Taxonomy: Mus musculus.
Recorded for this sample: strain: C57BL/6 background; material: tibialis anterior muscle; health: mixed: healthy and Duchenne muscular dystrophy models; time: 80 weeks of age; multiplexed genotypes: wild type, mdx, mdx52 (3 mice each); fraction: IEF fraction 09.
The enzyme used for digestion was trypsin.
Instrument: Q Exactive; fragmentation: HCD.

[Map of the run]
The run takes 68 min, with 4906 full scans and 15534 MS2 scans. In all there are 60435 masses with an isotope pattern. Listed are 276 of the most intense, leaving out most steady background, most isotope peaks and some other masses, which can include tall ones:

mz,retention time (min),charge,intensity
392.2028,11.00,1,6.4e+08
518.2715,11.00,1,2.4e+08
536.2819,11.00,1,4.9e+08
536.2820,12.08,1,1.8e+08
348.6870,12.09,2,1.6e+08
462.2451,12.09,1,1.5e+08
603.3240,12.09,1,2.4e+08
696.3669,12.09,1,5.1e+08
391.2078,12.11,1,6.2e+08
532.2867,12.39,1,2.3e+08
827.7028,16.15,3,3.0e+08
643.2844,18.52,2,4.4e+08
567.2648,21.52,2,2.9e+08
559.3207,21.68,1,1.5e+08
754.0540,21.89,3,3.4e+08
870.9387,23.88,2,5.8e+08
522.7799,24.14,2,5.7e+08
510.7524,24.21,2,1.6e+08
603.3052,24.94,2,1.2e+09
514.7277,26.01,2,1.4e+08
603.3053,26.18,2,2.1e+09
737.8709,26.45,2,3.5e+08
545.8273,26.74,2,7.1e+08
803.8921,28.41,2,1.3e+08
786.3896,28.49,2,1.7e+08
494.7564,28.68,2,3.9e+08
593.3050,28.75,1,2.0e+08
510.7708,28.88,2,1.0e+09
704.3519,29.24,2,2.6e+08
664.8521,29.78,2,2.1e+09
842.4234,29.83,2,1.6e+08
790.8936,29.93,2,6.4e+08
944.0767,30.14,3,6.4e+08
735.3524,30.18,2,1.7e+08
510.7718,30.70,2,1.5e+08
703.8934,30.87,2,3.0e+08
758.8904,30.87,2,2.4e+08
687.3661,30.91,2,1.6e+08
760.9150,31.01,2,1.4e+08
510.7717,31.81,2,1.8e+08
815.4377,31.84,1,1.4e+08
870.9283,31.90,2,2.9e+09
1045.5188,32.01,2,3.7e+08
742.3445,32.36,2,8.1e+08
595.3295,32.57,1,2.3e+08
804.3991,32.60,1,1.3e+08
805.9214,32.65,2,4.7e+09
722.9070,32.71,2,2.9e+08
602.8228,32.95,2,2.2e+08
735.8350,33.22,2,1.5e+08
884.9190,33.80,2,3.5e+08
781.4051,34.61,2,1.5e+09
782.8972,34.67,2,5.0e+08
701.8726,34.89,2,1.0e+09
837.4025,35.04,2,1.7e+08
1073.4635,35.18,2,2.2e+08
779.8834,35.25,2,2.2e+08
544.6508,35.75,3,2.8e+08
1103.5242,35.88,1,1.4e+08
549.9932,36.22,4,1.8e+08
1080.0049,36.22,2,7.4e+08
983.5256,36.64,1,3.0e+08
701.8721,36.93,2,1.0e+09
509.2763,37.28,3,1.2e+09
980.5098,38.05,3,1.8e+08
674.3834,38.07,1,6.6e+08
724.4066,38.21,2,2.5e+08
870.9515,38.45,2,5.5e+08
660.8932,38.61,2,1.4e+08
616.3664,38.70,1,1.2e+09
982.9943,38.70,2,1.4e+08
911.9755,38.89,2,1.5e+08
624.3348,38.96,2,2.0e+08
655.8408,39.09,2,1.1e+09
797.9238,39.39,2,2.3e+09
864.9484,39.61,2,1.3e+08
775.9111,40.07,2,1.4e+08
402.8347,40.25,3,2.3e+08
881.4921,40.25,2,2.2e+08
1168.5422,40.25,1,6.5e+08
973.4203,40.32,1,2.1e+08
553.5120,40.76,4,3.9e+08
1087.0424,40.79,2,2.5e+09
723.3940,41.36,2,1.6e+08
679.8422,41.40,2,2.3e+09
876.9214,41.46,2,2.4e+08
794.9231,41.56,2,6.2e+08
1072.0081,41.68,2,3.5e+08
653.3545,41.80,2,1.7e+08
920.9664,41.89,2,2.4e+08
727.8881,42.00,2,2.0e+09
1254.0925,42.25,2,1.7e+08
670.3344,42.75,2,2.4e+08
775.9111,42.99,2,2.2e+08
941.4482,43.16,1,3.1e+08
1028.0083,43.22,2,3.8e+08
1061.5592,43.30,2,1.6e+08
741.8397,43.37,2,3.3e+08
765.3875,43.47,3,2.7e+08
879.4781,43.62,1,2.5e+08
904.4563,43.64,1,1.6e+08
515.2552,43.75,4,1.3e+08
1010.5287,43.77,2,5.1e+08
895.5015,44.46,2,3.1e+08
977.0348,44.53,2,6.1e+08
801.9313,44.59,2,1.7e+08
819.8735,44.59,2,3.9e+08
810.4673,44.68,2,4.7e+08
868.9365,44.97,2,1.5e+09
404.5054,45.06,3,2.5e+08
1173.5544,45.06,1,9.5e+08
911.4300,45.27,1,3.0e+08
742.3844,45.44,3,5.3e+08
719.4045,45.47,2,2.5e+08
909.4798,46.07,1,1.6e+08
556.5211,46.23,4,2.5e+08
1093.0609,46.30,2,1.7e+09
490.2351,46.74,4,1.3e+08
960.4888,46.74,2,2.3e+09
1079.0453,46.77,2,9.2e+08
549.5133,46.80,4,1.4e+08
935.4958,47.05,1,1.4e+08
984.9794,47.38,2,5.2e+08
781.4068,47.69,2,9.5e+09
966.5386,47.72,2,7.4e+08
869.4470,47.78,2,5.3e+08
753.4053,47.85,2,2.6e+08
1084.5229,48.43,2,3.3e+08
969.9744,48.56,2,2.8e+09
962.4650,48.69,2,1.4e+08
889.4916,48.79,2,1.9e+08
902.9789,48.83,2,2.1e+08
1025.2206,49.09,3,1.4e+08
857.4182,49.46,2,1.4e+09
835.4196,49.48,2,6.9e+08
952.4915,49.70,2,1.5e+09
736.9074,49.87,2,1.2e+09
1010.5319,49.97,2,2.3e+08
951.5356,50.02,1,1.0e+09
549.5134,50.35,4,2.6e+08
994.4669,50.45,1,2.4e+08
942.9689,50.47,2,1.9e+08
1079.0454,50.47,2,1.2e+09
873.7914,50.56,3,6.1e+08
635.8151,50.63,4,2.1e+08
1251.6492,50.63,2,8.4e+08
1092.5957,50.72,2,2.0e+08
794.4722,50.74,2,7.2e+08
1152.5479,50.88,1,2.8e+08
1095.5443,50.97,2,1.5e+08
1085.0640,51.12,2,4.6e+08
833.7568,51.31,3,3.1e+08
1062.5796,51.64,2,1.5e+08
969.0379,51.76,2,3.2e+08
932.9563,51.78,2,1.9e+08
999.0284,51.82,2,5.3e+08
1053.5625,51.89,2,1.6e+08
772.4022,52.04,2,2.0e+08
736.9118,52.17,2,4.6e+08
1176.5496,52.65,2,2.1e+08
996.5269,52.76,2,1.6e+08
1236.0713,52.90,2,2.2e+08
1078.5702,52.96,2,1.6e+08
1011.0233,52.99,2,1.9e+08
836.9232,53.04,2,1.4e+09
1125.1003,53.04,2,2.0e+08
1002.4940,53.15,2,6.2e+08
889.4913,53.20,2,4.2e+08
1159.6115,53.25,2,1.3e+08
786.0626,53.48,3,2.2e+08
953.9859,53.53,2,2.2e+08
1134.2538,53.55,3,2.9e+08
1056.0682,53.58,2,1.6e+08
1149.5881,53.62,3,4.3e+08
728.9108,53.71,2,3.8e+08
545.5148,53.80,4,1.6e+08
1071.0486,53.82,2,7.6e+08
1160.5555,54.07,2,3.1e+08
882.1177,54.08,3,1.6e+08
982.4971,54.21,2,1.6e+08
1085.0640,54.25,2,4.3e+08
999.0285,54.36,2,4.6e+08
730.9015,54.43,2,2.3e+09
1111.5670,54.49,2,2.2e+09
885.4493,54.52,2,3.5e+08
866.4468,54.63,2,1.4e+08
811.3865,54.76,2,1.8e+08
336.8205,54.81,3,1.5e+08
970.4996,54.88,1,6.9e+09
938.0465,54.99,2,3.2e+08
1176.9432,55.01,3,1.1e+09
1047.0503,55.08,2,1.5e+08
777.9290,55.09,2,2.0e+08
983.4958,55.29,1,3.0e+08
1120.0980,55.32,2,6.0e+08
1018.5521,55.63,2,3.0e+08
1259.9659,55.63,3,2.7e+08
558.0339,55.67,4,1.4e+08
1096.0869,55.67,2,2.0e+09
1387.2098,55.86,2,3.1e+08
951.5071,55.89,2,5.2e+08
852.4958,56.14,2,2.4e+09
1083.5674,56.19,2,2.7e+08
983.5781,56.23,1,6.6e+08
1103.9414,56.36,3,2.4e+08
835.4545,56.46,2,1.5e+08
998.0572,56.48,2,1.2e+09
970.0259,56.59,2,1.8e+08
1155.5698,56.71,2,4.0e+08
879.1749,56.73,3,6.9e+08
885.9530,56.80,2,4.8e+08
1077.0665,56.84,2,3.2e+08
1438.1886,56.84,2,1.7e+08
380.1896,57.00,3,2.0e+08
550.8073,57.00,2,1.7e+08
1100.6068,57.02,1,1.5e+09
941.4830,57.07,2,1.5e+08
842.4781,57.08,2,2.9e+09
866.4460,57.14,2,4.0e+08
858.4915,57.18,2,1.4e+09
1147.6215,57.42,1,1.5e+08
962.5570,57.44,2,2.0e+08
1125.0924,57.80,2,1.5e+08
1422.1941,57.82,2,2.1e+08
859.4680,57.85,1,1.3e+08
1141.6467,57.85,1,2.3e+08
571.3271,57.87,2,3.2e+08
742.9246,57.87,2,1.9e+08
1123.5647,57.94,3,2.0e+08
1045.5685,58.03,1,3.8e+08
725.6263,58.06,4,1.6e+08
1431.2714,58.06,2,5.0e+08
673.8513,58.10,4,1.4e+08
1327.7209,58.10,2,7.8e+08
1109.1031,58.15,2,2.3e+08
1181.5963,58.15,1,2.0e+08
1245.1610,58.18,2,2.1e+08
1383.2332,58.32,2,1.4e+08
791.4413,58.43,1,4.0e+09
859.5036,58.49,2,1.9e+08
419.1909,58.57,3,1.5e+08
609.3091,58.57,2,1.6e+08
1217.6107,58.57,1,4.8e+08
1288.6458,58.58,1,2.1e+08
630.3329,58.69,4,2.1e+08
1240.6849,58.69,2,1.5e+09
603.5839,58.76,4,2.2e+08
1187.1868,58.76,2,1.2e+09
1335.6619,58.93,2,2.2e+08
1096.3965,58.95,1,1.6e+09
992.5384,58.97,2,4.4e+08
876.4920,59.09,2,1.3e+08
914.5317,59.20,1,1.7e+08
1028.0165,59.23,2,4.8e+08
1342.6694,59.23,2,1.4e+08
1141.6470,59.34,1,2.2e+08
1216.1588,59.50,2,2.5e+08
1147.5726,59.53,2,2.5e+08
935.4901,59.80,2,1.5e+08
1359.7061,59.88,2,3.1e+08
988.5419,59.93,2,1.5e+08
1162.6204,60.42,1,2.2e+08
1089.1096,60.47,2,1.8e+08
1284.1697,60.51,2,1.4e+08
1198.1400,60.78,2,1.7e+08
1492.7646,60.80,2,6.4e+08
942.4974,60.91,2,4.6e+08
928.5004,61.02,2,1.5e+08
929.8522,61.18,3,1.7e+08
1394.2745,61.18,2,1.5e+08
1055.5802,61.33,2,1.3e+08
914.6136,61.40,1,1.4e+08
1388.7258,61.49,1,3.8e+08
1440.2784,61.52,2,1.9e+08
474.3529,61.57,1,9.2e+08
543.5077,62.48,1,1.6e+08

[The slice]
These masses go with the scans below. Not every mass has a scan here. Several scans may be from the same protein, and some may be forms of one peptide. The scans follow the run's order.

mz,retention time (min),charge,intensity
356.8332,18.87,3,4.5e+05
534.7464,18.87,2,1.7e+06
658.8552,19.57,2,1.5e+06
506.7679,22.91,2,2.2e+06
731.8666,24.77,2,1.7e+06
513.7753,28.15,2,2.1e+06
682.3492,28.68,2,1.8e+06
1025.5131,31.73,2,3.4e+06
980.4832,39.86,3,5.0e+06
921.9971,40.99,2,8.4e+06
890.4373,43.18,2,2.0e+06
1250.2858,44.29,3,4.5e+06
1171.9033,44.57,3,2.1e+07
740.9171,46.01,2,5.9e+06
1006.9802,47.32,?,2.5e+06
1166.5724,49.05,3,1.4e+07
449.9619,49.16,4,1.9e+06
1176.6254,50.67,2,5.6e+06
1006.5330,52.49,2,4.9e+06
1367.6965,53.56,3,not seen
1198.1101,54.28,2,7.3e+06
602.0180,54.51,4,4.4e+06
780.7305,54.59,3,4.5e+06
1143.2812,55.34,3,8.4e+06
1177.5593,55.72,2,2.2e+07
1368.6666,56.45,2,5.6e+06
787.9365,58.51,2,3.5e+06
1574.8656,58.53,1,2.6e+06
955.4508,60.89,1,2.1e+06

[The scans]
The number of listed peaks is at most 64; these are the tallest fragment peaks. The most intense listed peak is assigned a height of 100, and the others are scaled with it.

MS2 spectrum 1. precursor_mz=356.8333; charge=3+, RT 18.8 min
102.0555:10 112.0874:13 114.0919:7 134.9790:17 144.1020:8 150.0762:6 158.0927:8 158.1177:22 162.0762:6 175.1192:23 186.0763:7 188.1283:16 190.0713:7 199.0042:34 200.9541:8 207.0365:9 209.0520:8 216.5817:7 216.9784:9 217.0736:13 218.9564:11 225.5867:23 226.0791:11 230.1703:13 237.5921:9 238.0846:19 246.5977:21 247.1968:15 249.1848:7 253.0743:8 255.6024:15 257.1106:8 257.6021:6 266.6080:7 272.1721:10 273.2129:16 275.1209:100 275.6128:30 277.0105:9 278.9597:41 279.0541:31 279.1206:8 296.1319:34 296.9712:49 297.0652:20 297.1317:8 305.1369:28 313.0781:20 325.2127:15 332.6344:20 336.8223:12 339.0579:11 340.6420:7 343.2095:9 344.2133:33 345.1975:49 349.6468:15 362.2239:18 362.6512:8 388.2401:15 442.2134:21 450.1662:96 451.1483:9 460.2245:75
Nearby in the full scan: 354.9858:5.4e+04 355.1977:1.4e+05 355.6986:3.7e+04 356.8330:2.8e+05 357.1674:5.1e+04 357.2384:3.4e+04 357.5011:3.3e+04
Possible peptides:
  [+229.1629]-DDVEAPR with a calcium ion in place of two protons (+37.947 Da); the site is not settled 90%
From: Titin (Ttn, A2ASS6)
Assigned peaks: imm R-NH3 112.0874; y1-NH3 158.0927; y1 175.1192; whole tag 230.1703; y4-H2O^2 246.5977; y4^2 255.6024; y2 272.1721; y5-H2O^2 296.1319; y5^2 305.1369; y3 343.2095; b1 345.1975; y6^2 362.6512; b2-H2O 442.2134; b2 460.2245

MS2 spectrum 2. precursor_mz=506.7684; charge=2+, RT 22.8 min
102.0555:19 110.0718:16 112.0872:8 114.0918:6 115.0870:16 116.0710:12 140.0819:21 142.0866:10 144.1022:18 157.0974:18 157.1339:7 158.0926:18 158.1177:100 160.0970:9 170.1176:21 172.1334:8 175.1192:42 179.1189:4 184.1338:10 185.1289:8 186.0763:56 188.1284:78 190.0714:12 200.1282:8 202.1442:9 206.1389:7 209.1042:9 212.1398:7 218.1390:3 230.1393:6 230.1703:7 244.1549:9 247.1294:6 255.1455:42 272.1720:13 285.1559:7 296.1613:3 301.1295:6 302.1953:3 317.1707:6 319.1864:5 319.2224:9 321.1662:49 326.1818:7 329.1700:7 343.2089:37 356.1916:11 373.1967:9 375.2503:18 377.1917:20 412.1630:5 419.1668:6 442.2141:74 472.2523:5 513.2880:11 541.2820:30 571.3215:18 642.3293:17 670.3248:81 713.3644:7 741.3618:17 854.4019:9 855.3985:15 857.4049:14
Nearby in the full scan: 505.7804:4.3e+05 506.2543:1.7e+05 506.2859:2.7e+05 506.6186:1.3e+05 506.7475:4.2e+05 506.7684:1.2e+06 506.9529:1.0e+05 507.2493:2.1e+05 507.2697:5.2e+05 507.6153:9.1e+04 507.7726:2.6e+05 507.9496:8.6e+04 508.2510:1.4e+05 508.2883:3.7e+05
Possible peptides:
  [+229.1629]-DD[-18.0106]VEAPR 45%
  [+229.1629]-D[-18.0106]DVEAPR 45%
Too few site-determining ions to place the modification firmly.
From: Titin (Ttn, A2ASS6)
Assigned peaks under the best match: imm E 102.0555; imm R-NH3 112.0872; y1-NH3 158.0926; y1 175.1192; whole tag 230.1703; y2-NH3 255.1455; y2 272.1720; y3-NH3 326.1818; y3 343.2089; b2 442.2141; y4 472.2523; a3 513.2880; b3 541.2820; y5 571.3215; a4 642.3293; b4 670.3248; a5 713.3644; b5 741.3618

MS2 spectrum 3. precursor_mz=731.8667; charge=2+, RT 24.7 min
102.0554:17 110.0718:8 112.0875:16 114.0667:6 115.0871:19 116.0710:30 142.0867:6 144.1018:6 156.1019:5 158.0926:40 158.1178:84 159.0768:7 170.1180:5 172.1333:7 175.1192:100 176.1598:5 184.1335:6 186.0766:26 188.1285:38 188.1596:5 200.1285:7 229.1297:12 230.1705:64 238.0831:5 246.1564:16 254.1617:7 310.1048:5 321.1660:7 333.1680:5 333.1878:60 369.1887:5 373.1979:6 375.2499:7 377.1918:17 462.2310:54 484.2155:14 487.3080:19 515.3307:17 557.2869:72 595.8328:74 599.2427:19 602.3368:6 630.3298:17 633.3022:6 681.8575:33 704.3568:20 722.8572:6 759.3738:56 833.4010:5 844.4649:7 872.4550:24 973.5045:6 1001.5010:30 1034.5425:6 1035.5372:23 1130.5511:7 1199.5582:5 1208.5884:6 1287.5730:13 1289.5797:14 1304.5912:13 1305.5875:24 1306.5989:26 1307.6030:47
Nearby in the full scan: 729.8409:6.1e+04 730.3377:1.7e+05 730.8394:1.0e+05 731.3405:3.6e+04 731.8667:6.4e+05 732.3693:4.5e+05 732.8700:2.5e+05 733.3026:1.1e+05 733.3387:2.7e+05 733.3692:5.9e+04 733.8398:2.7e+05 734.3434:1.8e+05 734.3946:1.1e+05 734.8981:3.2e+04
Possible peptides:
  [+229.1629]-GDK[+100.0160]EIEESAR 90%
From: Titin (Ttn, A2ASS6)
Assigned peaks: imm E 102.0554; imm R-NH3 112.0875; y1-NH3 158.0926; y1 175.1192; y2-NH3 229.1297; whole tag 230.1705; y2 246.1564; y3 333.1878; y4 462.2310; a3 602.3368; b3 630.3298; y6 704.3568; precursor-H2O^2 722.8572; b4 759.3738; y7 833.4010; a5 844.4649; b5 872.4550; a6 973.5045; b6 1001.5010; b7 1130.5511; b8-H2O 1199.5582

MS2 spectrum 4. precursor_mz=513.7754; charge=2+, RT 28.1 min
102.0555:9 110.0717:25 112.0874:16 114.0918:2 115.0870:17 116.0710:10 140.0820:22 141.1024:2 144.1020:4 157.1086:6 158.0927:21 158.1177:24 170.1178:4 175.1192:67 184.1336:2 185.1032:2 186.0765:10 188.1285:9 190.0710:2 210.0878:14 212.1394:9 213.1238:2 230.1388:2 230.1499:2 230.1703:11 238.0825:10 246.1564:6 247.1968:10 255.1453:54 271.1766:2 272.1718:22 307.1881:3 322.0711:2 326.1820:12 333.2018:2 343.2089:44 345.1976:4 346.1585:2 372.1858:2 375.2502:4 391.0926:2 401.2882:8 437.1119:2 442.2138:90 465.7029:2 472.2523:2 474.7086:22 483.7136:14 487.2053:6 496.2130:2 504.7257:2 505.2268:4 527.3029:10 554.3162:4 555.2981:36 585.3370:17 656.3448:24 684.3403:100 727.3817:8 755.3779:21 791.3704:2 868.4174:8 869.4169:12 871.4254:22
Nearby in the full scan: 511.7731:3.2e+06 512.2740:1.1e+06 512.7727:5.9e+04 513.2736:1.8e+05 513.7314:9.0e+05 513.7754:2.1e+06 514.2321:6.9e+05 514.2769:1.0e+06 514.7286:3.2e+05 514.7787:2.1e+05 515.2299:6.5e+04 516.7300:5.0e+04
Possible peptides:
  [+229.1629]-DD[-18.0106]LEAPR 85%
  other 15%
From: Titin (Ttn, A2ASS6)
Assigned peaks: imm E 102.0555; imm R-NH3 112.0874; y1-H2O 157.1086; y1-NH3 158.0927; y1 175.1192; whole tag 230.1703; y2-NH3 255.1453; y2 272.1718; y3-NH3 326.1820; y3 343.2089; b1 345.1976; b2 442.2138; y4 472.2523; a3 527.3029; b3 555.2981; y5 585.3370; a4 656.3448; b4 684.3403; a5 727.3817; b5 755.3779

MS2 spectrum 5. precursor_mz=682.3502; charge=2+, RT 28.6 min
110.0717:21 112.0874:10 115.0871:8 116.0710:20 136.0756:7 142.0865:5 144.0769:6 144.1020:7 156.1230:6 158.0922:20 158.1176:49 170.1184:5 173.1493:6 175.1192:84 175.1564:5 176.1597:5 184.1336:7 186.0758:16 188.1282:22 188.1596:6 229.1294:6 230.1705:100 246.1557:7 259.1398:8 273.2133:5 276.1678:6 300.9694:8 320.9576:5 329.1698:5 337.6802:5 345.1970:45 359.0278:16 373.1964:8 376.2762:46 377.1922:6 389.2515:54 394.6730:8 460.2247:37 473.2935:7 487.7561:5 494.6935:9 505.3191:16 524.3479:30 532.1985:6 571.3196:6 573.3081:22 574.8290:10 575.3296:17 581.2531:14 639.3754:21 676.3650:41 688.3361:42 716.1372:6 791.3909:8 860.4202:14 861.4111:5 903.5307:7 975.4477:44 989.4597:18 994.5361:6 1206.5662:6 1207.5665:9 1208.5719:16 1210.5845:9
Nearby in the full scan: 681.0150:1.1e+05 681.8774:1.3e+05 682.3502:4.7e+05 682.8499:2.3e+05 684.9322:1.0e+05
Possible peptides:
  [+229.1629]-DK[+100.0160]DATDLTR 90%
From: Titin (Ttn, A2ASS6)
Assigned peaks: imm R-NH3 112.0874; y1-NH3 158.0922; y1 175.1192; whole tag 230.1705; y2-NH3 259.1398; y2 276.1678; b1 345.1970; y3 389.2515; b2 573.3081; y6 676.3650; b3 688.3361; y7 791.3909; b5 860.4202; b6 975.4477

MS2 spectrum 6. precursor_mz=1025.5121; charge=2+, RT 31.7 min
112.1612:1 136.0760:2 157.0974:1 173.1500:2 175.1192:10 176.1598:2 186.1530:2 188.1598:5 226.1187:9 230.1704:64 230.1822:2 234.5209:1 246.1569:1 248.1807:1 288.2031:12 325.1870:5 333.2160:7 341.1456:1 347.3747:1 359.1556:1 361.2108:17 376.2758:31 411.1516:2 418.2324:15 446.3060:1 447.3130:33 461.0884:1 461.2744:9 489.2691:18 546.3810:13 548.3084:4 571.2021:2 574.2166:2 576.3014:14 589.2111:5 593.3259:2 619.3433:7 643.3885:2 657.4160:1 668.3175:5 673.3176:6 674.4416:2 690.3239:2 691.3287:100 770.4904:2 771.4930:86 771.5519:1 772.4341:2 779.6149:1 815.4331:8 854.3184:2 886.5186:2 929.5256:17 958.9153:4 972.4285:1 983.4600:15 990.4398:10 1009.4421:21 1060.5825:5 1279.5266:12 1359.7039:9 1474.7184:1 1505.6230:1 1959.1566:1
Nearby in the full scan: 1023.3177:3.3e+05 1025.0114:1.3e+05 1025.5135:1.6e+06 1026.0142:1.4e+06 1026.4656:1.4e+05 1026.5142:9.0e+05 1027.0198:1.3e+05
Possible peptides:
  [+229.1629]-MGASDPSDSSDPQVAK[+229.1629] 99%
From: Titin (Ttn, A2ASS6)
Assigned peaks: PQ internal 226.1187; whole tag 230.1704; PQV internal 325.1870; a1 333.2160; DPQ internal 341.1456; b1 361.2108; y1 376.2758; b2 418.2324; y2 447.3130; a3 461.2744; b3 489.2691; y3 546.3810; a4 548.3084; b4 576.3014; PSDSSD internal 589.2111; y4-NH3 657.4160; b5-H2O 673.3176; y4 674.4416; b5 691.3287; y5 771.4930; y6 886.5186; b8-H2O 972.4285; b8 990.4398; y8 1060.5825; b11 1279.5266; y11 1359.7039; y12 1474.7184

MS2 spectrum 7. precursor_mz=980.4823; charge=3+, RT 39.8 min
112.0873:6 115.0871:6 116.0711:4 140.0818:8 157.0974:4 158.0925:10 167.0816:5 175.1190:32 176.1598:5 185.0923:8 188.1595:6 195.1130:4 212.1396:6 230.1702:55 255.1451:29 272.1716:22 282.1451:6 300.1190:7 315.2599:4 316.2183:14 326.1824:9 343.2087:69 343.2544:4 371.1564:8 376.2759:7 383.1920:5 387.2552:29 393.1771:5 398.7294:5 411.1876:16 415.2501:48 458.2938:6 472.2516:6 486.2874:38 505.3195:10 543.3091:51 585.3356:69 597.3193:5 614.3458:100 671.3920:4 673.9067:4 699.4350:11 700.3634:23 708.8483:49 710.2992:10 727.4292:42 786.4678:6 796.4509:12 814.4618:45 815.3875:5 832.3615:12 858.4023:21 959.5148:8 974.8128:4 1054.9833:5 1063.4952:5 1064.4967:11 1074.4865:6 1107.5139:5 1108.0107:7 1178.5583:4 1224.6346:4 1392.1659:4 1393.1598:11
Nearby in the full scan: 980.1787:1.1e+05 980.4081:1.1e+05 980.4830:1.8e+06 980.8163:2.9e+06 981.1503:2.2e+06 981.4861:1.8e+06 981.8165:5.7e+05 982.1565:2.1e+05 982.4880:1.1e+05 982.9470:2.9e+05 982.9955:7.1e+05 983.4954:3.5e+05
Relative to scan 4, the neutral mass is about 1912.89 Da heavier. Recurring here: that scan's y1, y2, y3, y4 and y5.
Possible peptides:
  [+229.1629]-NAAGAISPPSEPSDAITC[+57.0215]RDDLEAPR 99%
From: Titin (Ttn, A2ASS6)
Assigned peaks: imm R-NH3 112.0873; SP-CO internal 157.0974; y1-NH3 158.0925; SP-H2O internal 167.0816; y1 175.1190; SP internal 185.0923; PP internal 195.1130; whole tag 230.1702; y2-NH3 255.1451; y2 272.1716; SPP internal 282.1451; PSD internal 300.1190; a1 316.2183; y3-NH3 326.1824; y3 343.2087; PSDA internal 371.1564; a2 387.2552; PPSE internal 411.1876; b2 415.2501; a3 458.2938; y4 472.2516; b3 486.2874; b4 543.3091; y5 585.3356; b5-NH3 597.3193; b5 614.3458; a6 699.4350; y6 700.3634; y12^2 708.8483; b6 727.4292; a7 786.4678; b7-H2O 796.4509; b7 814.4618; y7 815.3875; y15^2 858.4023; precursor-NH3^3 974.8128; y19-NH3^2 1054.9833; y19^2 1063.4952; b11 1224.6346

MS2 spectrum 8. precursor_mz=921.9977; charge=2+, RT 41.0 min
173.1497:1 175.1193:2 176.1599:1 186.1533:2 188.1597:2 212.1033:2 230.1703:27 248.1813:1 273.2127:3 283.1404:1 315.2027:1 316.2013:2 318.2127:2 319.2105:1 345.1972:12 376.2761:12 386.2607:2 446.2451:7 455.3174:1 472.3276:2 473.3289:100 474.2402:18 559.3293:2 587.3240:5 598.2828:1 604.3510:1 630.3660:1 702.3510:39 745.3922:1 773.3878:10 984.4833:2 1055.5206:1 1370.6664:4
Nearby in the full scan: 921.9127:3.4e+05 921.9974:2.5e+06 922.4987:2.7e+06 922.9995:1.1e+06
Possible peptides:
  [+229.1629]-DEIDAPNASLDPK[+229.1629] 99%
From: Titin (Ttn, A2ASS6)
Assigned peaks: PN internal 212.1033; whole tag 230.1703; APN internal 283.1404; b1 345.1972; y1 376.2761; a2 446.2451; y2-H2O 455.3174; y2 473.3289; b2 474.2402; a3 559.3293; b3 587.3240; PNASLD internal 598.2828; b4 702.3510; a5 745.3922; b5 773.3878; b7 984.4833; b8 1055.5206; b11 1370.6664

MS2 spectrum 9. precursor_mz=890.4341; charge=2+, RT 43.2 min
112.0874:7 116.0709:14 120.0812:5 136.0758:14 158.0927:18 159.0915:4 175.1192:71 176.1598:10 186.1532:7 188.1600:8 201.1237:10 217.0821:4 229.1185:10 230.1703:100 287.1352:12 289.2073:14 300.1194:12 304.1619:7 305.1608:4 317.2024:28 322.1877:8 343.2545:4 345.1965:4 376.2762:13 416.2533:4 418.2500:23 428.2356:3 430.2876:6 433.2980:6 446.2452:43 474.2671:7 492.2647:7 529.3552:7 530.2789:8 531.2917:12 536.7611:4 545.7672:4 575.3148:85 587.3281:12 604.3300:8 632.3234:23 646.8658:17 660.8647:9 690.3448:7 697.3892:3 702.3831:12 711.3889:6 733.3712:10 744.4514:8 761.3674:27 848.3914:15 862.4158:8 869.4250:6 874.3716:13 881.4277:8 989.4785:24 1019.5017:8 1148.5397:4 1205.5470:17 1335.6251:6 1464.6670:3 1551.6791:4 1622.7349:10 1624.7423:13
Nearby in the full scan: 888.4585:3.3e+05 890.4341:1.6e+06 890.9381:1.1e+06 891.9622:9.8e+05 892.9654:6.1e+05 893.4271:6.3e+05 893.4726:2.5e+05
Possible peptides:
  [+229.1629]-SEWEEVTN[+0.9840]TAVER 99%
From: Titin (Ttn, A2ASS6)
Assigned peaks: imm R-NH3 112.0874; y1-NH3 158.0927; imm W 159.0915; y1 175.1192; VT internal 201.1237; TN[+0.9840] internal 217.0821; EV internal 229.1185; whole tag 230.1703; y2-NH3 287.1352; a1 289.2073; y2 304.1619; b1 317.2024; a2 418.2500; b2-H2O 428.2356; b2 446.2452; y4 474.2671; y5 575.3148; a3 604.3300; b3 632.3234; y6 690.3448; a4 733.3712; b4 761.3674; precursor-H2O^2 881.4277; b6 989.4785; y9 1019.5017; y10 1148.5397; b8 1205.5470

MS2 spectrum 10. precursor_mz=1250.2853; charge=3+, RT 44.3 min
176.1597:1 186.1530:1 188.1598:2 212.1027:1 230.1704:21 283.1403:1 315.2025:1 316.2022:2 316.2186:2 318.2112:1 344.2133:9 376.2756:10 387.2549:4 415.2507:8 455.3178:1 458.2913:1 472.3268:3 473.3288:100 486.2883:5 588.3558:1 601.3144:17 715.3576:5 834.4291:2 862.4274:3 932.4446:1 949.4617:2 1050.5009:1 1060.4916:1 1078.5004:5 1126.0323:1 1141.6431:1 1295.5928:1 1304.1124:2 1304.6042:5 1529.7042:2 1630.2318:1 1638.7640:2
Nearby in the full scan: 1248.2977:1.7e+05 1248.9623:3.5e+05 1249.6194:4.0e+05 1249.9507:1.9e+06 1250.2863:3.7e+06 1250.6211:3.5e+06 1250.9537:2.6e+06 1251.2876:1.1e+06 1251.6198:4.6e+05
Possible peptides:
  [+229.1629]-NAADNFSEPSESSGAITARDEIDAPNASLDPK[+229.1629] picked at isotope +1 40%
  other 60%
From: Titin (Ttn, A2ASS6), if the peptide is right
Assigned peaks: PN internal 212.1027; whole tag 230.1704; APN internal 283.1403; a1 316.2186; b1 344.2133; y1 376.2756; a2 387.2549; b2 415.2507; y2-H2O 455.3178; a3 458.2913; y2 473.3288; b3 486.2883; y3 588.3558; b4 601.3144; b5 715.3576; a6 834.4291; b6 862.4274; b7 949.4617; a8 1050.5009; b8-H2O 1060.4916; b8 1078.5004; y9 1141.6431; b23-NH3^2 1295.5928; b23^2 1304.1124; b23^2 13C 1304.6042

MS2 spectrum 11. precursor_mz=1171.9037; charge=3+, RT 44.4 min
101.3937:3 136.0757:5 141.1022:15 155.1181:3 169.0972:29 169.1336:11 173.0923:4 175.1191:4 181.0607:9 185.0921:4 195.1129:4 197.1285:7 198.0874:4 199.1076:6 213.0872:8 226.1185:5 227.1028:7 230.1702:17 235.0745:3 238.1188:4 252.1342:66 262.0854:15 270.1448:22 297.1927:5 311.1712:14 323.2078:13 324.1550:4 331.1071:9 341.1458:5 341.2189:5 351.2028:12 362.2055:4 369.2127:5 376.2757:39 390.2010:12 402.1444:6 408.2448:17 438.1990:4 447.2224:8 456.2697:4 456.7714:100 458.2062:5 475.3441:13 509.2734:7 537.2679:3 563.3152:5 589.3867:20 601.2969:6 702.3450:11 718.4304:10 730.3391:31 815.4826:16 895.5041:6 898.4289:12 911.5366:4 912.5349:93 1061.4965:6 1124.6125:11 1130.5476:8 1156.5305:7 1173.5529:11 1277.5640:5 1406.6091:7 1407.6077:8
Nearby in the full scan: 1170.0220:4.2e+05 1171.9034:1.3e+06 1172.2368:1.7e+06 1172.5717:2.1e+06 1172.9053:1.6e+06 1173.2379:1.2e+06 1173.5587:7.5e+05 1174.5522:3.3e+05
Possible peptides:
  [+229.1629]-C[+57.0215]GPGEPAYTDEPVNM[+15.9949]SAPATVPDPPENVK[+229.1629] 99%
From: Titin (Ttn, A2ASS6)
Assigned peaks: imm Y 136.0757; PA-CO internal 141.1022; PA internal 169.0972; PV-CO internal 169.1336; AT internal 173.0923; PD-CO internal 185.0921; PP internal 195.1129; PV internal 197.1285; EP-CO internal 199.1076; PD internal 213.0872; EP internal 227.1028; whole tag 230.1702; M[+15.9949]S internal 235.0745; PAT-H2O internal 252.1342; NM[+15.9949] internal 262.0854; PAT internal 270.1448; PVN internal 311.1712; PPE internal 324.1550; PEN internal 341.1458; y4-NH3^2 351.2028; a1 362.2055; PATV internal 369.2127; y1 376.2757; b1 390.2010; y5^2 408.2448; PPEN internal 438.1990; b2 447.2224; y6^2 456.7714; PVNM[+15.9949] internal 458.2062; y2 475.3441; PPENV internal 537.2679; y3 589.3867; b4 601.2969; a5 702.3450; y4 718.4304; b5 730.3391; y5 815.4826; y6-NH3 895.5041; b7 898.4289; y6 912.5349; b8 1061.4965; y8 1124.6125; b10 1277.5640; b11 1406.6091; b11 13C 1407.6077

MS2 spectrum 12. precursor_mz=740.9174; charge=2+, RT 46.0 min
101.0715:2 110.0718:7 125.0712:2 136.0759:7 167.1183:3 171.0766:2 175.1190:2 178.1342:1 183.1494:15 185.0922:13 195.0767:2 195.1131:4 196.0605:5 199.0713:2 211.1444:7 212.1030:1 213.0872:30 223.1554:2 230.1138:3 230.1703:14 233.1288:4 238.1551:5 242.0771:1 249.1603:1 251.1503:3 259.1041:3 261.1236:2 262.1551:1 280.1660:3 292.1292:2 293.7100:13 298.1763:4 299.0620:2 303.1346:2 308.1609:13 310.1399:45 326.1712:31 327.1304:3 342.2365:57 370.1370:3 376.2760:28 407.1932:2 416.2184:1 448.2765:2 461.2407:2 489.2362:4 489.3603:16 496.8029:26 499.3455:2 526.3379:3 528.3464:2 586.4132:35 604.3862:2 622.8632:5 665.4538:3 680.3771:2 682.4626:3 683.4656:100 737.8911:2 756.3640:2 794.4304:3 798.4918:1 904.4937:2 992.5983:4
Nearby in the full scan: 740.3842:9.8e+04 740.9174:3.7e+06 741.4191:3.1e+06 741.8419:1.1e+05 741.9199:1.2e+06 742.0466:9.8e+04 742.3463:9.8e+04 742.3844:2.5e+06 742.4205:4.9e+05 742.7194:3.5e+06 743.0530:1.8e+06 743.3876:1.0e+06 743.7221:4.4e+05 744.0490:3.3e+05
Possible peptides:
  DPIYPPDPPIK[+229.1629] 99%
From: Titin (Ttn, A2ASS6)
Assigned peaks: imm Y 136.0759; PP-CO internal 167.1183; PI-CO internal 183.1494; a2 185.0922; b2-H2O 195.0767; PP internal 195.1131; PI internal 211.1444; b2 213.0872; whole tag 230.1703; YP-CO internal 233.1288; YP internal 261.1236; a3 298.1763; b3-H2O 308.1609; PPD internal 310.1399; b3 326.1712; y1 376.2760; PPDP internal 407.1932; y6^2 448.2765; a4 461.2407; b4 489.2362; y2 489.3603; y7^2 496.8029; y3 586.4132; y4-H2O 665.4538; y4 683.4656; y5 798.4918; y7 992.5983

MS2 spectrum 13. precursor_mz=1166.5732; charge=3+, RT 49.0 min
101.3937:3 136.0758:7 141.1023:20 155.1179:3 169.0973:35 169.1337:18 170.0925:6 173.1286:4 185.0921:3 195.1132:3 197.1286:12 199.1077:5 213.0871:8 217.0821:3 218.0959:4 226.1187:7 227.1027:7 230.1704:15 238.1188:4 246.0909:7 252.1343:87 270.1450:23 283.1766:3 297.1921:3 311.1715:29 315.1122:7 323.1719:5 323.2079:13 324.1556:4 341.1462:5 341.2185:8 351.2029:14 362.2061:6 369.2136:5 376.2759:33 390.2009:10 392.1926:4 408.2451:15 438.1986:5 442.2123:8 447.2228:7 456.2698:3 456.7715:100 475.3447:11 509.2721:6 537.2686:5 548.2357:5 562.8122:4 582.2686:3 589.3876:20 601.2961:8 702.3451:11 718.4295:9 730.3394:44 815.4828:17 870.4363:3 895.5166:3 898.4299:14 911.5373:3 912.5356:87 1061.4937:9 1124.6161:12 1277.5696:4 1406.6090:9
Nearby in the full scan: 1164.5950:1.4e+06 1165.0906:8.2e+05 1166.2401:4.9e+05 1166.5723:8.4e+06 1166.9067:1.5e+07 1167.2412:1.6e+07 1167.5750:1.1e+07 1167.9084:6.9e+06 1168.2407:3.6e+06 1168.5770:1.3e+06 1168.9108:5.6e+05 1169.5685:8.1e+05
Against scan 11, this peptide measures about 15.99 Da lighter. The peaks in common include that scan's y2, y3, y4, y5, y5^2, y6, y6^2 and y8.
Possible peptides:
  [+229.1629]-C[+57.0215]GPGEPAYTDEPVNMSAPATVPDPPENVK[+229.1629] 99%
From: Titin (Ttn, A2ASS6)
Assigned peaks: imm Y 136.0758; PA-CO internal 141.1023; PA internal 169.0973; PV-CO internal 169.1337; PD-CO internal 185.0921; PP internal 195.1132; PV internal 197.1286; EP-CO internal 199.1077; PD internal 213.0871; TD internal 217.0821; NM-CO internal 218.0959; EP internal 227.1027; whole tag 230.1704; NM internal 246.0909; PAT-H2O internal 252.1343; PAT internal 270.1450; PVN internal 311.1715; PPE internal 324.1556; PEN internal 341.1462; y4-NH3^2 351.2029; a1 362.2061; PATV internal 369.2136; y1 376.2759; b1 390.2009; y5^2 408.2451; PPEN internal 438.1986; PVNM internal 442.2123; b2 447.2228; y6^2 456.7715; y2 475.3447; PPENV internal 537.2686; PAYTD internal 548.2357; y8^2 562.8122; y3 589.3876; b4 601.2961; a5 702.3451; y4 718.4295; b5 730.3394; y5 815.4828; a7 870.4363; y6-NH3 895.5166; b7 898.4299; y6 912.5356; b8 1061.4937; y8 1124.6161; b10 1277.5696; b11 1406.6090

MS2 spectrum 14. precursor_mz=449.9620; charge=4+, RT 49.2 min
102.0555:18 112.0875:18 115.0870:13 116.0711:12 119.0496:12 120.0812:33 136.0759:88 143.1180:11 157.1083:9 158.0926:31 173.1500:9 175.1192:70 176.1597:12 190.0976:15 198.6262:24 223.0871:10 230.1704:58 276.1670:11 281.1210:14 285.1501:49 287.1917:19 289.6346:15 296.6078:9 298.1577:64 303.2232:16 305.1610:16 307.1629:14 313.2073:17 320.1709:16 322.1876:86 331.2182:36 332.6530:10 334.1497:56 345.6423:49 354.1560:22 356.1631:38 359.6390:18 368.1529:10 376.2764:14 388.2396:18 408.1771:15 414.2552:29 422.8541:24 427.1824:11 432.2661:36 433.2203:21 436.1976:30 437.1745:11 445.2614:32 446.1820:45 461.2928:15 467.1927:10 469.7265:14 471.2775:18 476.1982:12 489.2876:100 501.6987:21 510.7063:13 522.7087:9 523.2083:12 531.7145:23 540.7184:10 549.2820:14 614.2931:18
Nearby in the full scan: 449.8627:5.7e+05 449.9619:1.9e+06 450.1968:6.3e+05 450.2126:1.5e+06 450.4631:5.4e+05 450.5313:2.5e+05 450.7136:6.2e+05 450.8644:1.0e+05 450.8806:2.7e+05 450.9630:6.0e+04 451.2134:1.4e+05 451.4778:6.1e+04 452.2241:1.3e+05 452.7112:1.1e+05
Possible peptides:
  [+229.1629]-TTGLDEGLEYEFR, carrying a calcium ion in place of two protons (+37.947 Da) at an undetermined site 90%
From: Titin (Ttn, A2ASS6)
Assigned peaks: imm E 102.0555; imm R-NH3 112.0875; imm F 120.0812; imm Y 136.0759; y1-H2O 157.1083; y1-NH3 158.0926; y1 175.1192; whole tag 230.1704; a1 303.2232; y2-NH3 305.1610; y2 322.1876; b1 331.2182; b2-H2O 414.2552; b2 432.2661; y3-H2O 433.2203; a3 461.2928; y7-H2O^2 467.1927; b3-H2O 471.2775; y7^2 476.1982; b3 489.2876; y8-H2O^2 531.7145; y8^2 540.7184; y4 614.2931

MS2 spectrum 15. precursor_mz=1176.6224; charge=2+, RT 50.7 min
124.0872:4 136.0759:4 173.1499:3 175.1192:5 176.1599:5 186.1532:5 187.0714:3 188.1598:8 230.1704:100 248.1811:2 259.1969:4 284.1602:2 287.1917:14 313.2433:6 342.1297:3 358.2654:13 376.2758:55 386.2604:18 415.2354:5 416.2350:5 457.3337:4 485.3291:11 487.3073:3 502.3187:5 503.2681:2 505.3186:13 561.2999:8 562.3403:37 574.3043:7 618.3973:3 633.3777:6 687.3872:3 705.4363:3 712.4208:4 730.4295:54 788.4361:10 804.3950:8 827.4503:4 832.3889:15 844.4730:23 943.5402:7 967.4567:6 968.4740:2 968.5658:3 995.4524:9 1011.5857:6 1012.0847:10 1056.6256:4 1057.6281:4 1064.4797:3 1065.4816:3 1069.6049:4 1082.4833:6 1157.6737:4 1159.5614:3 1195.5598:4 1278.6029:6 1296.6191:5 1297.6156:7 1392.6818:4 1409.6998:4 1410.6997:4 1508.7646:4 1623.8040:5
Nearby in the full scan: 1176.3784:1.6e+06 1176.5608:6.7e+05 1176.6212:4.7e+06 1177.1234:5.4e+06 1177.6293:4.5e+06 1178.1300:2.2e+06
Possible peptides:
  [+229.1629]-DDSGK[+100.0160]YSLTLVNPAGEK[+229.1629] 90%
From: Titin (Ttn, A2ASS6)
Assigned peaks: imm Y 136.0759; GE internal 187.0714; whole tag 230.1704; y1-H2O 358.2654; y1 376.2758; y2-H2O 487.3073; y2 505.3186; y3 562.3403; y4 633.3777; y5-H2O 712.4208; y5 730.4295; a5 804.3950; y6-NH3 827.4503; b5 832.3889; y6 844.4730; y7 943.5402; a6 967.4567; b6 995.4524; y8 1056.6256; y8 13C 1057.6281; b7-H2O 1064.4797; b7-H2O 13C 1065.4816; b7 1082.4833; y9 1157.6737; b8 1195.5598; b9-H2O 1278.6029; b9 1296.6191; b9 13C 1297.6156; b10-NH3 1392.6818; b10 1409.6998; b10 13C 1410.6997; b11 1508.7646

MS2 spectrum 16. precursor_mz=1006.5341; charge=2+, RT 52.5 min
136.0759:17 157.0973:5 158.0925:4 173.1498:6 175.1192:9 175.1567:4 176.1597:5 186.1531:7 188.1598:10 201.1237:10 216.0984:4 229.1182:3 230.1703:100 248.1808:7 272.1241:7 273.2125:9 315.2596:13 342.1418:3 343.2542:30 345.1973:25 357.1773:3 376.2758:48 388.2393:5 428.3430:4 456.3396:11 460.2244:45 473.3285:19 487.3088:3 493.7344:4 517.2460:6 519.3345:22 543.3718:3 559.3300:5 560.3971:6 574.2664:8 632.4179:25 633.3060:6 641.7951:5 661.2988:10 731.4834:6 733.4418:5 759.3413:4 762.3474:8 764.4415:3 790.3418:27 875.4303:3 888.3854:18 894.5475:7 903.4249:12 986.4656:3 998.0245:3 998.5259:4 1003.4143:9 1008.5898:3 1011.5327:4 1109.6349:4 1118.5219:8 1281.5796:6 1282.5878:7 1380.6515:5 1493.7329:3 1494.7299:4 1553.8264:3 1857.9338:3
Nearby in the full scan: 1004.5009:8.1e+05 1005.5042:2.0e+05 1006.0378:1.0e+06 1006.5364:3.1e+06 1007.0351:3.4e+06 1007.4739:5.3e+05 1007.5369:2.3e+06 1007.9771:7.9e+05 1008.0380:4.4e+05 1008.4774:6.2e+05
Possible peptides:
  [+229.1629]-DDGGSEITNYVLE[+14.0157]K[+229.1629] 90%
From: Titin (Ttn, A2ASS6)
Assigned peaks: imm Y 136.0759; TN internal 216.0984; whole tag 230.1703; b1 345.1973; y1 376.2758; b2 460.2244; b3 517.2460; y2 519.3345; b4 574.2664; y3 632.4179; a5 633.3060; b5 661.2988; y4 731.4834; a6 762.3474; b6 790.3418; a7 875.4303; y5 894.5475; b7 903.4249; b8-H2O 986.4656; precursor-NH3^2 998.0245; precursor-NH3^2 13C 998.5259; y6 1008.5898; y7 1109.6349; b9 1118.5219; b10 1281.5796; b10 13C 1282.5878; b11 1380.6515; b12 1493.7329; b12 13C 1494.7299

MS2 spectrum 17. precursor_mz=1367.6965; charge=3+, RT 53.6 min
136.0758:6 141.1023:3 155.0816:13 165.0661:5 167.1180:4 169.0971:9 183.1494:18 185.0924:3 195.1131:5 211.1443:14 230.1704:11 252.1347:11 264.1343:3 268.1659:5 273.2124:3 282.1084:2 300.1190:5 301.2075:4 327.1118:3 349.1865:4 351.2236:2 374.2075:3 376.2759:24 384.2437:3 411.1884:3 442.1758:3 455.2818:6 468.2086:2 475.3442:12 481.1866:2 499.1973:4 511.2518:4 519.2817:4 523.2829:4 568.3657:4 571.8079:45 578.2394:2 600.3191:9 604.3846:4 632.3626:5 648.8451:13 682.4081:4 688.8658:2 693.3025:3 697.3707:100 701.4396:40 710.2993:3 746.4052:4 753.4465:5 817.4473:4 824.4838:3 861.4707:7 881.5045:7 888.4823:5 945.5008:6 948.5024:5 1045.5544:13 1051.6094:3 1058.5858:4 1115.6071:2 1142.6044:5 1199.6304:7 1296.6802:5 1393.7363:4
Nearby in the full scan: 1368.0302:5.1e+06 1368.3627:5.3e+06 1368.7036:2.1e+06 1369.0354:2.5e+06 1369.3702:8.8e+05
Possible peptides:
  [+229.1629]-AM[+15.9949]AINAAGIGPPSEPSDPAVAGDPIYPPGPPSC[+57.0215]PEVK[+229.1629] 99%
From: Titin (Ttn, A2ASS6)
Assigned peaks: imm Y 136.0758; PA-CO internal 141.1023; GP internal 155.0816; PP-CO internal 167.1180; PA internal 169.0971; PI-CO internal 183.1494; PS internal 185.0924; PP internal 195.1131; PI internal 211.1443; whole tag 230.1704; GPP internal 252.1347; IGP internal 268.1659; a1 273.2124; PSD-H2O internal 282.1084; PSD internal 300.1190; b1 301.2075; PPGP internal 349.1865; y4^2 351.2236; PIY internal 374.2075; y1 376.2759; b2-CH4SO 384.2437; PPSE internal 411.1884; PPSC[+57.0215] internal 442.1758; b3-CH4SO 455.2818; PSDPA internal 468.2086; y2 475.3442; PAVAGD internal 511.2518; b3 519.2817; y7^2 523.2829; b4-CH4SO 568.3657; y8^2 571.8079; y9^2 600.3191; y3 604.3846; b4 632.3626; y10^2 648.8451; b5-CH4SO 682.4081; y11^2 697.3707; y4 701.4396; b5 746.4052; b6-CH4SO 753.4465; b6 817.4473; b7-CH4SO 824.4838; y5 861.4707; b8-CH4SO 881.5045; b7 888.4823; b8 945.5008; y6 948.5024; y7 1045.5544; b10-CH4SO 1051.6094; b9 1058.5858; b10 1115.6071; y8 1142.6044; y9 1199.6304; y10 1296.6802; y11 1393.7363

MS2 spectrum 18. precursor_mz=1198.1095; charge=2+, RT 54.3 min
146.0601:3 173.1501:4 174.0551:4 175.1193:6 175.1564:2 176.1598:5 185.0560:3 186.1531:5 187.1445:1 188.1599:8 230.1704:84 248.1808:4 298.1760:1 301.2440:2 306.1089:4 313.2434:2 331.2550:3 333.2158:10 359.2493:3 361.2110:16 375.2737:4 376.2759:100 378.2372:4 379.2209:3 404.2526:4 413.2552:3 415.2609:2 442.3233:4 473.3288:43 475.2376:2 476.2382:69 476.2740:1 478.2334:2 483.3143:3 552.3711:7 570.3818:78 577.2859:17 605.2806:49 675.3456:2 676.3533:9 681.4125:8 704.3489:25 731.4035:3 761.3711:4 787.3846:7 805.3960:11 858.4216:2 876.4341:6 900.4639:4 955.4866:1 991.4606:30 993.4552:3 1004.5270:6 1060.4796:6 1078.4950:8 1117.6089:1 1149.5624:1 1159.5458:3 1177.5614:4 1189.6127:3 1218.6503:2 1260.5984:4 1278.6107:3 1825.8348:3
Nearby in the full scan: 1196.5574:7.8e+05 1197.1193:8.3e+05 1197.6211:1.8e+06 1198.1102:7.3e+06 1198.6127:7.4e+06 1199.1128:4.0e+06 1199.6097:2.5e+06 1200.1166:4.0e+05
Possible peptides:
  [+229.1629]-MDEVTADSVTLSW[+31.9898]EPPK[+229.1629] 90%
From: Titin (Ttn, A2ASS6)
Assigned peaks: whole tag 230.1704; SW[+31.9898] internal 306.1089; a1 333.2158; y1-NH3 359.2493; b1 361.2110; y1 376.2759; y2 473.3288; b2 476.2382; y3-H2O 552.3711; y3 570.3818; a3 577.2859; b3 605.2806; a4 676.3533; y4-H2O 681.4125; b4 704.3489; b5-H2O 787.3846; b5 805.3960; b6-H2O 858.4216; b6 876.4341; y5-NH3 900.4639; b7 991.4606; y6 1004.5270; b8-H2O 1060.4796; b8 1078.4950; y7 1117.6089; a9 1149.5624; b9-H2O 1159.5458; b9 1177.5614; y8 1218.6503; b10-H2O 1260.5984; b10 1278.6107; b14 1825.8348

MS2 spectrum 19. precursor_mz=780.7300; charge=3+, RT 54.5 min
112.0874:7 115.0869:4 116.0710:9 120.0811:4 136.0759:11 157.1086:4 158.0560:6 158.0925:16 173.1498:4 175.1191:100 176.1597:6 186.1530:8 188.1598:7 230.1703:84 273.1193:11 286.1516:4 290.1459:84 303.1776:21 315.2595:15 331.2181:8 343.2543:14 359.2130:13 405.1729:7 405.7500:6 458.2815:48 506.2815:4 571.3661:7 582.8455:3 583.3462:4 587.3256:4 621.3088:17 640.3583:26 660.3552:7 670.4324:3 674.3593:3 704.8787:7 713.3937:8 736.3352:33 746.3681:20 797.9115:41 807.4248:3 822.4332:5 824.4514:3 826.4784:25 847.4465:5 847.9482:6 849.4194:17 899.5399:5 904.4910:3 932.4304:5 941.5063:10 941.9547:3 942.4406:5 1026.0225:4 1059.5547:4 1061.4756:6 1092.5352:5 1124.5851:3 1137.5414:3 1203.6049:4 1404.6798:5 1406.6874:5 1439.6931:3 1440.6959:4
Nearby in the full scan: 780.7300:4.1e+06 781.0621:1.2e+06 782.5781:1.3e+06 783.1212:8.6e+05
Possible peptides:
  [+229.1629]-IDW[+15.9949]FK[+229.1629]DEADVLEDDR 90%
From: Titin (Ttn, A2ASS6)
Assigned peaks: imm R-NH3 112.0874; imm F 120.0811; y1-H2O 157.1086; y1-NH3 158.0925; y1 175.1191; whole tag 230.1703; y2-NH3 273.1193; y2 290.1459; a1 315.2595; b1 343.2543; y3 405.1729; b2 458.2815; b5^2 582.8455; b5^2 13C 583.3462; b6^2 640.3583; b3 660.3552; b7^2 704.8787; y6 746.3681; b9^2 797.9115; b4 807.4248; DW[+15.9949]FK[+229.1629] internal 822.4332; b10^2 847.4465; b10^2 13C 847.9482; y8 932.4304; y13^2 941.9547; b13^2 1026.0225; y9 1061.4756

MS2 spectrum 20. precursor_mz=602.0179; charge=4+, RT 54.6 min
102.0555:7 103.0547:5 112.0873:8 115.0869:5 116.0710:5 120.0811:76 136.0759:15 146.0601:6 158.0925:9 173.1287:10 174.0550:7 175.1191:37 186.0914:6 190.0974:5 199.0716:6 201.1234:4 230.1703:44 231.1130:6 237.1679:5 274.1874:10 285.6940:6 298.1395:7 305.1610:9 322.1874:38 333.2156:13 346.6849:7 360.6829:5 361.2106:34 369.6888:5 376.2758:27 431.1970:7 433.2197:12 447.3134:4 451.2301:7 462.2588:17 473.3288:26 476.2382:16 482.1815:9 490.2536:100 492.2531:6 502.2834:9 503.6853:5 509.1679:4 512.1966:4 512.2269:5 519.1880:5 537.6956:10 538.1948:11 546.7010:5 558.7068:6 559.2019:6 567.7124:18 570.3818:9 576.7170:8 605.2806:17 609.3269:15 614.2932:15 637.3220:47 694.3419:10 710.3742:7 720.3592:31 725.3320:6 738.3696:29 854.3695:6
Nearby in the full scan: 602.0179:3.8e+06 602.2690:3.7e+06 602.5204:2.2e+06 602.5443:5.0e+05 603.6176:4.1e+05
Possible peptides:
  [+229.1629]-MEFTVTSLDENQEYEFR with a calcium ion in place of two protons (+37.947 Da); the site is not settled 90%
From: Titin (Ttn, A2ASS6)
Assigned peaks: imm E 102.0555; imm R-NH3 112.0873; imm F 120.0811; imm Y 136.0759; y1-NH3 158.0925; TV-CO internal 173.1287; y1 175.1191; TV internal 201.1234; whole tag 230.1703; y2-NH3 305.1610; y2 322.1874; a1 333.2156; b1 361.2106; y3-H2O 433.2197; y3 451.2301; a2 462.2588; b2 490.2536; y7-NH3^2 503.6853; y7^2 512.1966; y8-H2O^2 567.7124; y8^2 576.7170; a3 609.3269; y4 614.2932; b3 637.3220; a4 710.3742; b4-H2O 720.3592; b4 738.3696

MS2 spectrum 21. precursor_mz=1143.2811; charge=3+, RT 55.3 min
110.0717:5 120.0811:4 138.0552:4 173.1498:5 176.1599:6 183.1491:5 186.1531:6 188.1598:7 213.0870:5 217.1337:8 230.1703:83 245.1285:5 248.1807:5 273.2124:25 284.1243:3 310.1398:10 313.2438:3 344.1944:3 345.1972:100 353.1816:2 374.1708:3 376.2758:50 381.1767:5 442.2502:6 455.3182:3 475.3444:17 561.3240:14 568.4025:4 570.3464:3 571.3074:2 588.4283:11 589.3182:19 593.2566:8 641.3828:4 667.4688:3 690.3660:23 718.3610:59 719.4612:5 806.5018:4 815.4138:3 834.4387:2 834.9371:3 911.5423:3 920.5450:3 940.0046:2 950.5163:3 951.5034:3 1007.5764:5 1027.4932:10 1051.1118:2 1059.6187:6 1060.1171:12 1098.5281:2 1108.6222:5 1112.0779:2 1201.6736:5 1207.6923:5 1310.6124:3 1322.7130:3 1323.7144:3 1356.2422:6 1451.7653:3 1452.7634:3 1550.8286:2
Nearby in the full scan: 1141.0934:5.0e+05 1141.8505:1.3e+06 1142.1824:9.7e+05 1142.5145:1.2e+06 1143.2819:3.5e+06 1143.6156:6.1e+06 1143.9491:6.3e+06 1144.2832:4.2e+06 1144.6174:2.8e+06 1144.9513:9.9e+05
Possible peptides:
  [+229.1629]-DPFEPPDAPDK[+229.1629]PIVEDVTSNSMLVK[+229.1629] 99%
From: Titin (Ttn, A2ASS6)
Assigned peaks: imm F 120.0811; PD internal 213.0870; PF-CO internal 217.1337; whole tag 230.1703; PF internal 245.1285; PDA internal 284.1243; PPD internal 310.1398; b1 345.1972; PFE internal 374.1708; y1 376.2758; PPDA internal 381.1767; b2 442.2502; K[+229.1629]P internal 455.3182; y2 475.3444; a3 561.3240; K[+229.1629]PI internal 568.4025; PDK[+229.1629] internal 570.3464; b3-H2O 571.3074; y3 588.4283; b3 589.3182; PPDAPD internal 593.2566; APDK[+229.1629] internal 641.3828; K[+229.1629]PIV internal 667.4688; a4 690.3660; b4 718.3610; y5 806.5018; b5 815.4138; b11^2 834.4387; b11^2 13C 834.9371; y6 920.5450; y7 1007.5764; b7 1027.4932; y15-NH3^2 1051.1118; y15^2 1059.6187; y15^2 13C 1060.1171; b8 1098.5281; y8 1108.6222; y9 1207.6923; b10 1310.6124; y10 1322.7130; y10 13C 1323.7144; y11 1451.7653; y11 13C 1452.7634; y12 1550.8286

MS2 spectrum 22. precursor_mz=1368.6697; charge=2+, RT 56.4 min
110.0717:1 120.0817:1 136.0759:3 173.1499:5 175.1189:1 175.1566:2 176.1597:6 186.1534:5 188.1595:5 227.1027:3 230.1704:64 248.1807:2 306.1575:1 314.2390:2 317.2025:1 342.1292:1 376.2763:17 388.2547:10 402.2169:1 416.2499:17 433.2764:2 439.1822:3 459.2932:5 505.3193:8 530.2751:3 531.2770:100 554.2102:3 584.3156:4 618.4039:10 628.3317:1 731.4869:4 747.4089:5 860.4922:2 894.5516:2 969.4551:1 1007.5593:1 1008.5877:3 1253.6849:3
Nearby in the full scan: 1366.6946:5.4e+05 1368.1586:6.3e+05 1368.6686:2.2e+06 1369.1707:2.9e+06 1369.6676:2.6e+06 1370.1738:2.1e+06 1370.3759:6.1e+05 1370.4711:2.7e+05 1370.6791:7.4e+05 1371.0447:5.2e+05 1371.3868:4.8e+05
Possible peptides:
  [+229.1629]-WDPPEDDGGC[+57.0215]EIQNYILEK[+229.1629] 99%
From: Titin (Ttn, A2ASS6)
Assigned peaks: imm Y 136.0759; PE internal 227.1027; whole tag 230.1704; PED internal 342.1292; y1 376.2763; a1 388.2547; b1 416.2499; DPPE internal 439.1822; y2 505.3193; b2 531.2770; PPEDD internal 554.2102; y3 618.4039; b3 628.3317; y4 731.4869; y5 894.5516; b6 969.4551; y6 1008.5877

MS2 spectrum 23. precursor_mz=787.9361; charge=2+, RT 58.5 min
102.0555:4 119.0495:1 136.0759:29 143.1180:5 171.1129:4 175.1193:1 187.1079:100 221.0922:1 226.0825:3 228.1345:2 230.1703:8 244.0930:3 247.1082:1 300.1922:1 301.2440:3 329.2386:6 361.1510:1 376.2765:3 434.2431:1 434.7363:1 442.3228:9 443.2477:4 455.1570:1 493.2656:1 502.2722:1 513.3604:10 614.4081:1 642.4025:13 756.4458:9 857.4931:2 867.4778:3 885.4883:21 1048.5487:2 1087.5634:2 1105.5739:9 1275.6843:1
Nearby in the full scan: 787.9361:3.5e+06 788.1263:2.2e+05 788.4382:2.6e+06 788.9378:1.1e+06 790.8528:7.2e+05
Possible peptides:
  [+229.1629]-VLAENEYGIGLPA 99%
From: Titin (Ttn, A2ASS6)
Assigned peaks: imm E 102.0555; imm Y 136.0759; GI-CO internal 143.1180; GI internal 171.1129; y2 187.1079; YG internal 221.0922; EN-H2O internal 226.0825; GIG internal 228.1345; whole tag 230.1703; EN internal 244.0930; y3 300.1922; a1 301.2440; b1 329.2386; b2 442.3228; b3 513.3604; a4 614.4081; b4 642.4025; b5 756.4458; a6 857.4931; b6-H2O 867.4778; b6 885.4883; b7 1048.5487; b8-H2O 1087.5634; b8 1105.5739; b10 1275.6843

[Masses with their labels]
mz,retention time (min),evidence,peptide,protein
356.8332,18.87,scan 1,[+229.1629]-DDVEAPR with a calcium ion in place of two protons (+37.947 Da) (unlocalised),Ttn
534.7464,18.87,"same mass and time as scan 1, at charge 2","[+229.1629]-DDVEAPR, carrying a calcium ion in place of two protons (+37.947 Da) at an undetermined site",Ttn
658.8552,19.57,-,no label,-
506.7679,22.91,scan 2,[+229.1629]-DD[-18.0106]VEAPR (site uncertain),Ttn
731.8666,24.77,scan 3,[+229.1629]-GDK[+100.0160]EIEESAR,Ttn
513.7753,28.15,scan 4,[+229.1629]-DD[-18.0106]LEAPR,Ttn
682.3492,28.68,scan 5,[+229.1629]-DK[+100.0160]DATDLTR,Ttn
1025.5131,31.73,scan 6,[+229.1629]-MGASDPSDSSDPQVAK[+229.1629],Ttn
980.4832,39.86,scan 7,[+229.1629]-NAAGAISPPSEPSDAITC[+57.0215]RDDLEAPR,Ttn
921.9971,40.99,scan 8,[+229.1629]-DEIDAPNASLDPK[+229.1629],Ttn
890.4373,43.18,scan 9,[+229.1629]-SEWEEVTN[+0.9840]TAVER,Ttn
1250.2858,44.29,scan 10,[+229.1629]-NAADNFSEPSESSGAITARDEIDAPNASLDPK[+229.1629] picked at isotope +1 (only a guess),"Ttn, if the peptide is right"
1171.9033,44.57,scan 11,[+229.1629]-C[+57.0215]GPGEPAYTDEPVNM[+15.9949]SAPATVPDPPENVK[+229.1629],Ttn
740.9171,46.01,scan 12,DPIYPPDPPIK[+229.1629],Ttn
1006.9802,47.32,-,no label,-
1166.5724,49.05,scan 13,[+229.1629]-C[+57.0215]GPGEPAYTDEPVNMSAPATVPDPPENVK[+229.1629],Ttn
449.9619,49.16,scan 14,"[+229.1629]-TTGLDEGLEYEFR plus a calcium ion in place of two protons (+37.947 Da), site not determined",Ttn
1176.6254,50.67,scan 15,[+229.1629]-DDSGK[+100.0160]YSLTLVNPAGEK[+229.1629],Ttn
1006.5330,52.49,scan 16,[+229.1629]-DDGGSEITNYVLE[+14.0157]K[+229.1629],Ttn
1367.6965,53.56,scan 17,[+229.1629]-AM[+15.9949]AINAAGIGPPSEPSDPAVAGDPIYPPGPPSC[+57.0215]PEVK[+229.1629],Ttn
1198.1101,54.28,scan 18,[+229.1629]-MDEVTADSVTLSW[+31.9898]EPPK[+229.1629],Ttn
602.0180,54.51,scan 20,"[+229.1629]-MEFTVTSLDENQEYEFR, carrying a calcium ion in place of two protons (+37.947 Da) at an undetermined site",Ttn
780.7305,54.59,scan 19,[+229.1629]-IDW[+15.9949]FK[+229.1629]DEADVLEDDR,Ttn
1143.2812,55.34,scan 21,[+229.1629]-DPFEPPDAPDK[+229.1629]PIVEDVTSNSMLVK[+229.1629],Ttn
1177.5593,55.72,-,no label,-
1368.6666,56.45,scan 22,[+229.1629]-WDPPEDDGGC[+57.0215]EIQNYILEK[+229.1629],Ttn
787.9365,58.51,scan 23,[+229.1629]-VLAENEYGIGLPA,Ttn
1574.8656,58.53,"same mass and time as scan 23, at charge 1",[+229.1629]-VLAENEYGIGLPA,Ttn
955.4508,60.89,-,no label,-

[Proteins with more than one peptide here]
- Scans 1, 2, 3, 4, 5, 6, 7, 8, 9, 11, 12, 13, 14, 15, 16, 17, 18, 19, 20, 21, 22 and 23: 20 peptides of Titin (Ttn, A2ASS6). These scans cover residues 15356-15384, 16687-16711, 17333-17345, 17467-17503, 17796-17806, 18639-18653, 20027-20035, 20106-20124, 20349-20365, 20460-20476, 21891-21904, 23224-23249, 23814-23826, 24039-24055, 25451-25460, 26355-26367, 26489-26501, 27571-27577 and 27952-27967 of its 35213 residues. Scan 10 may belong here too.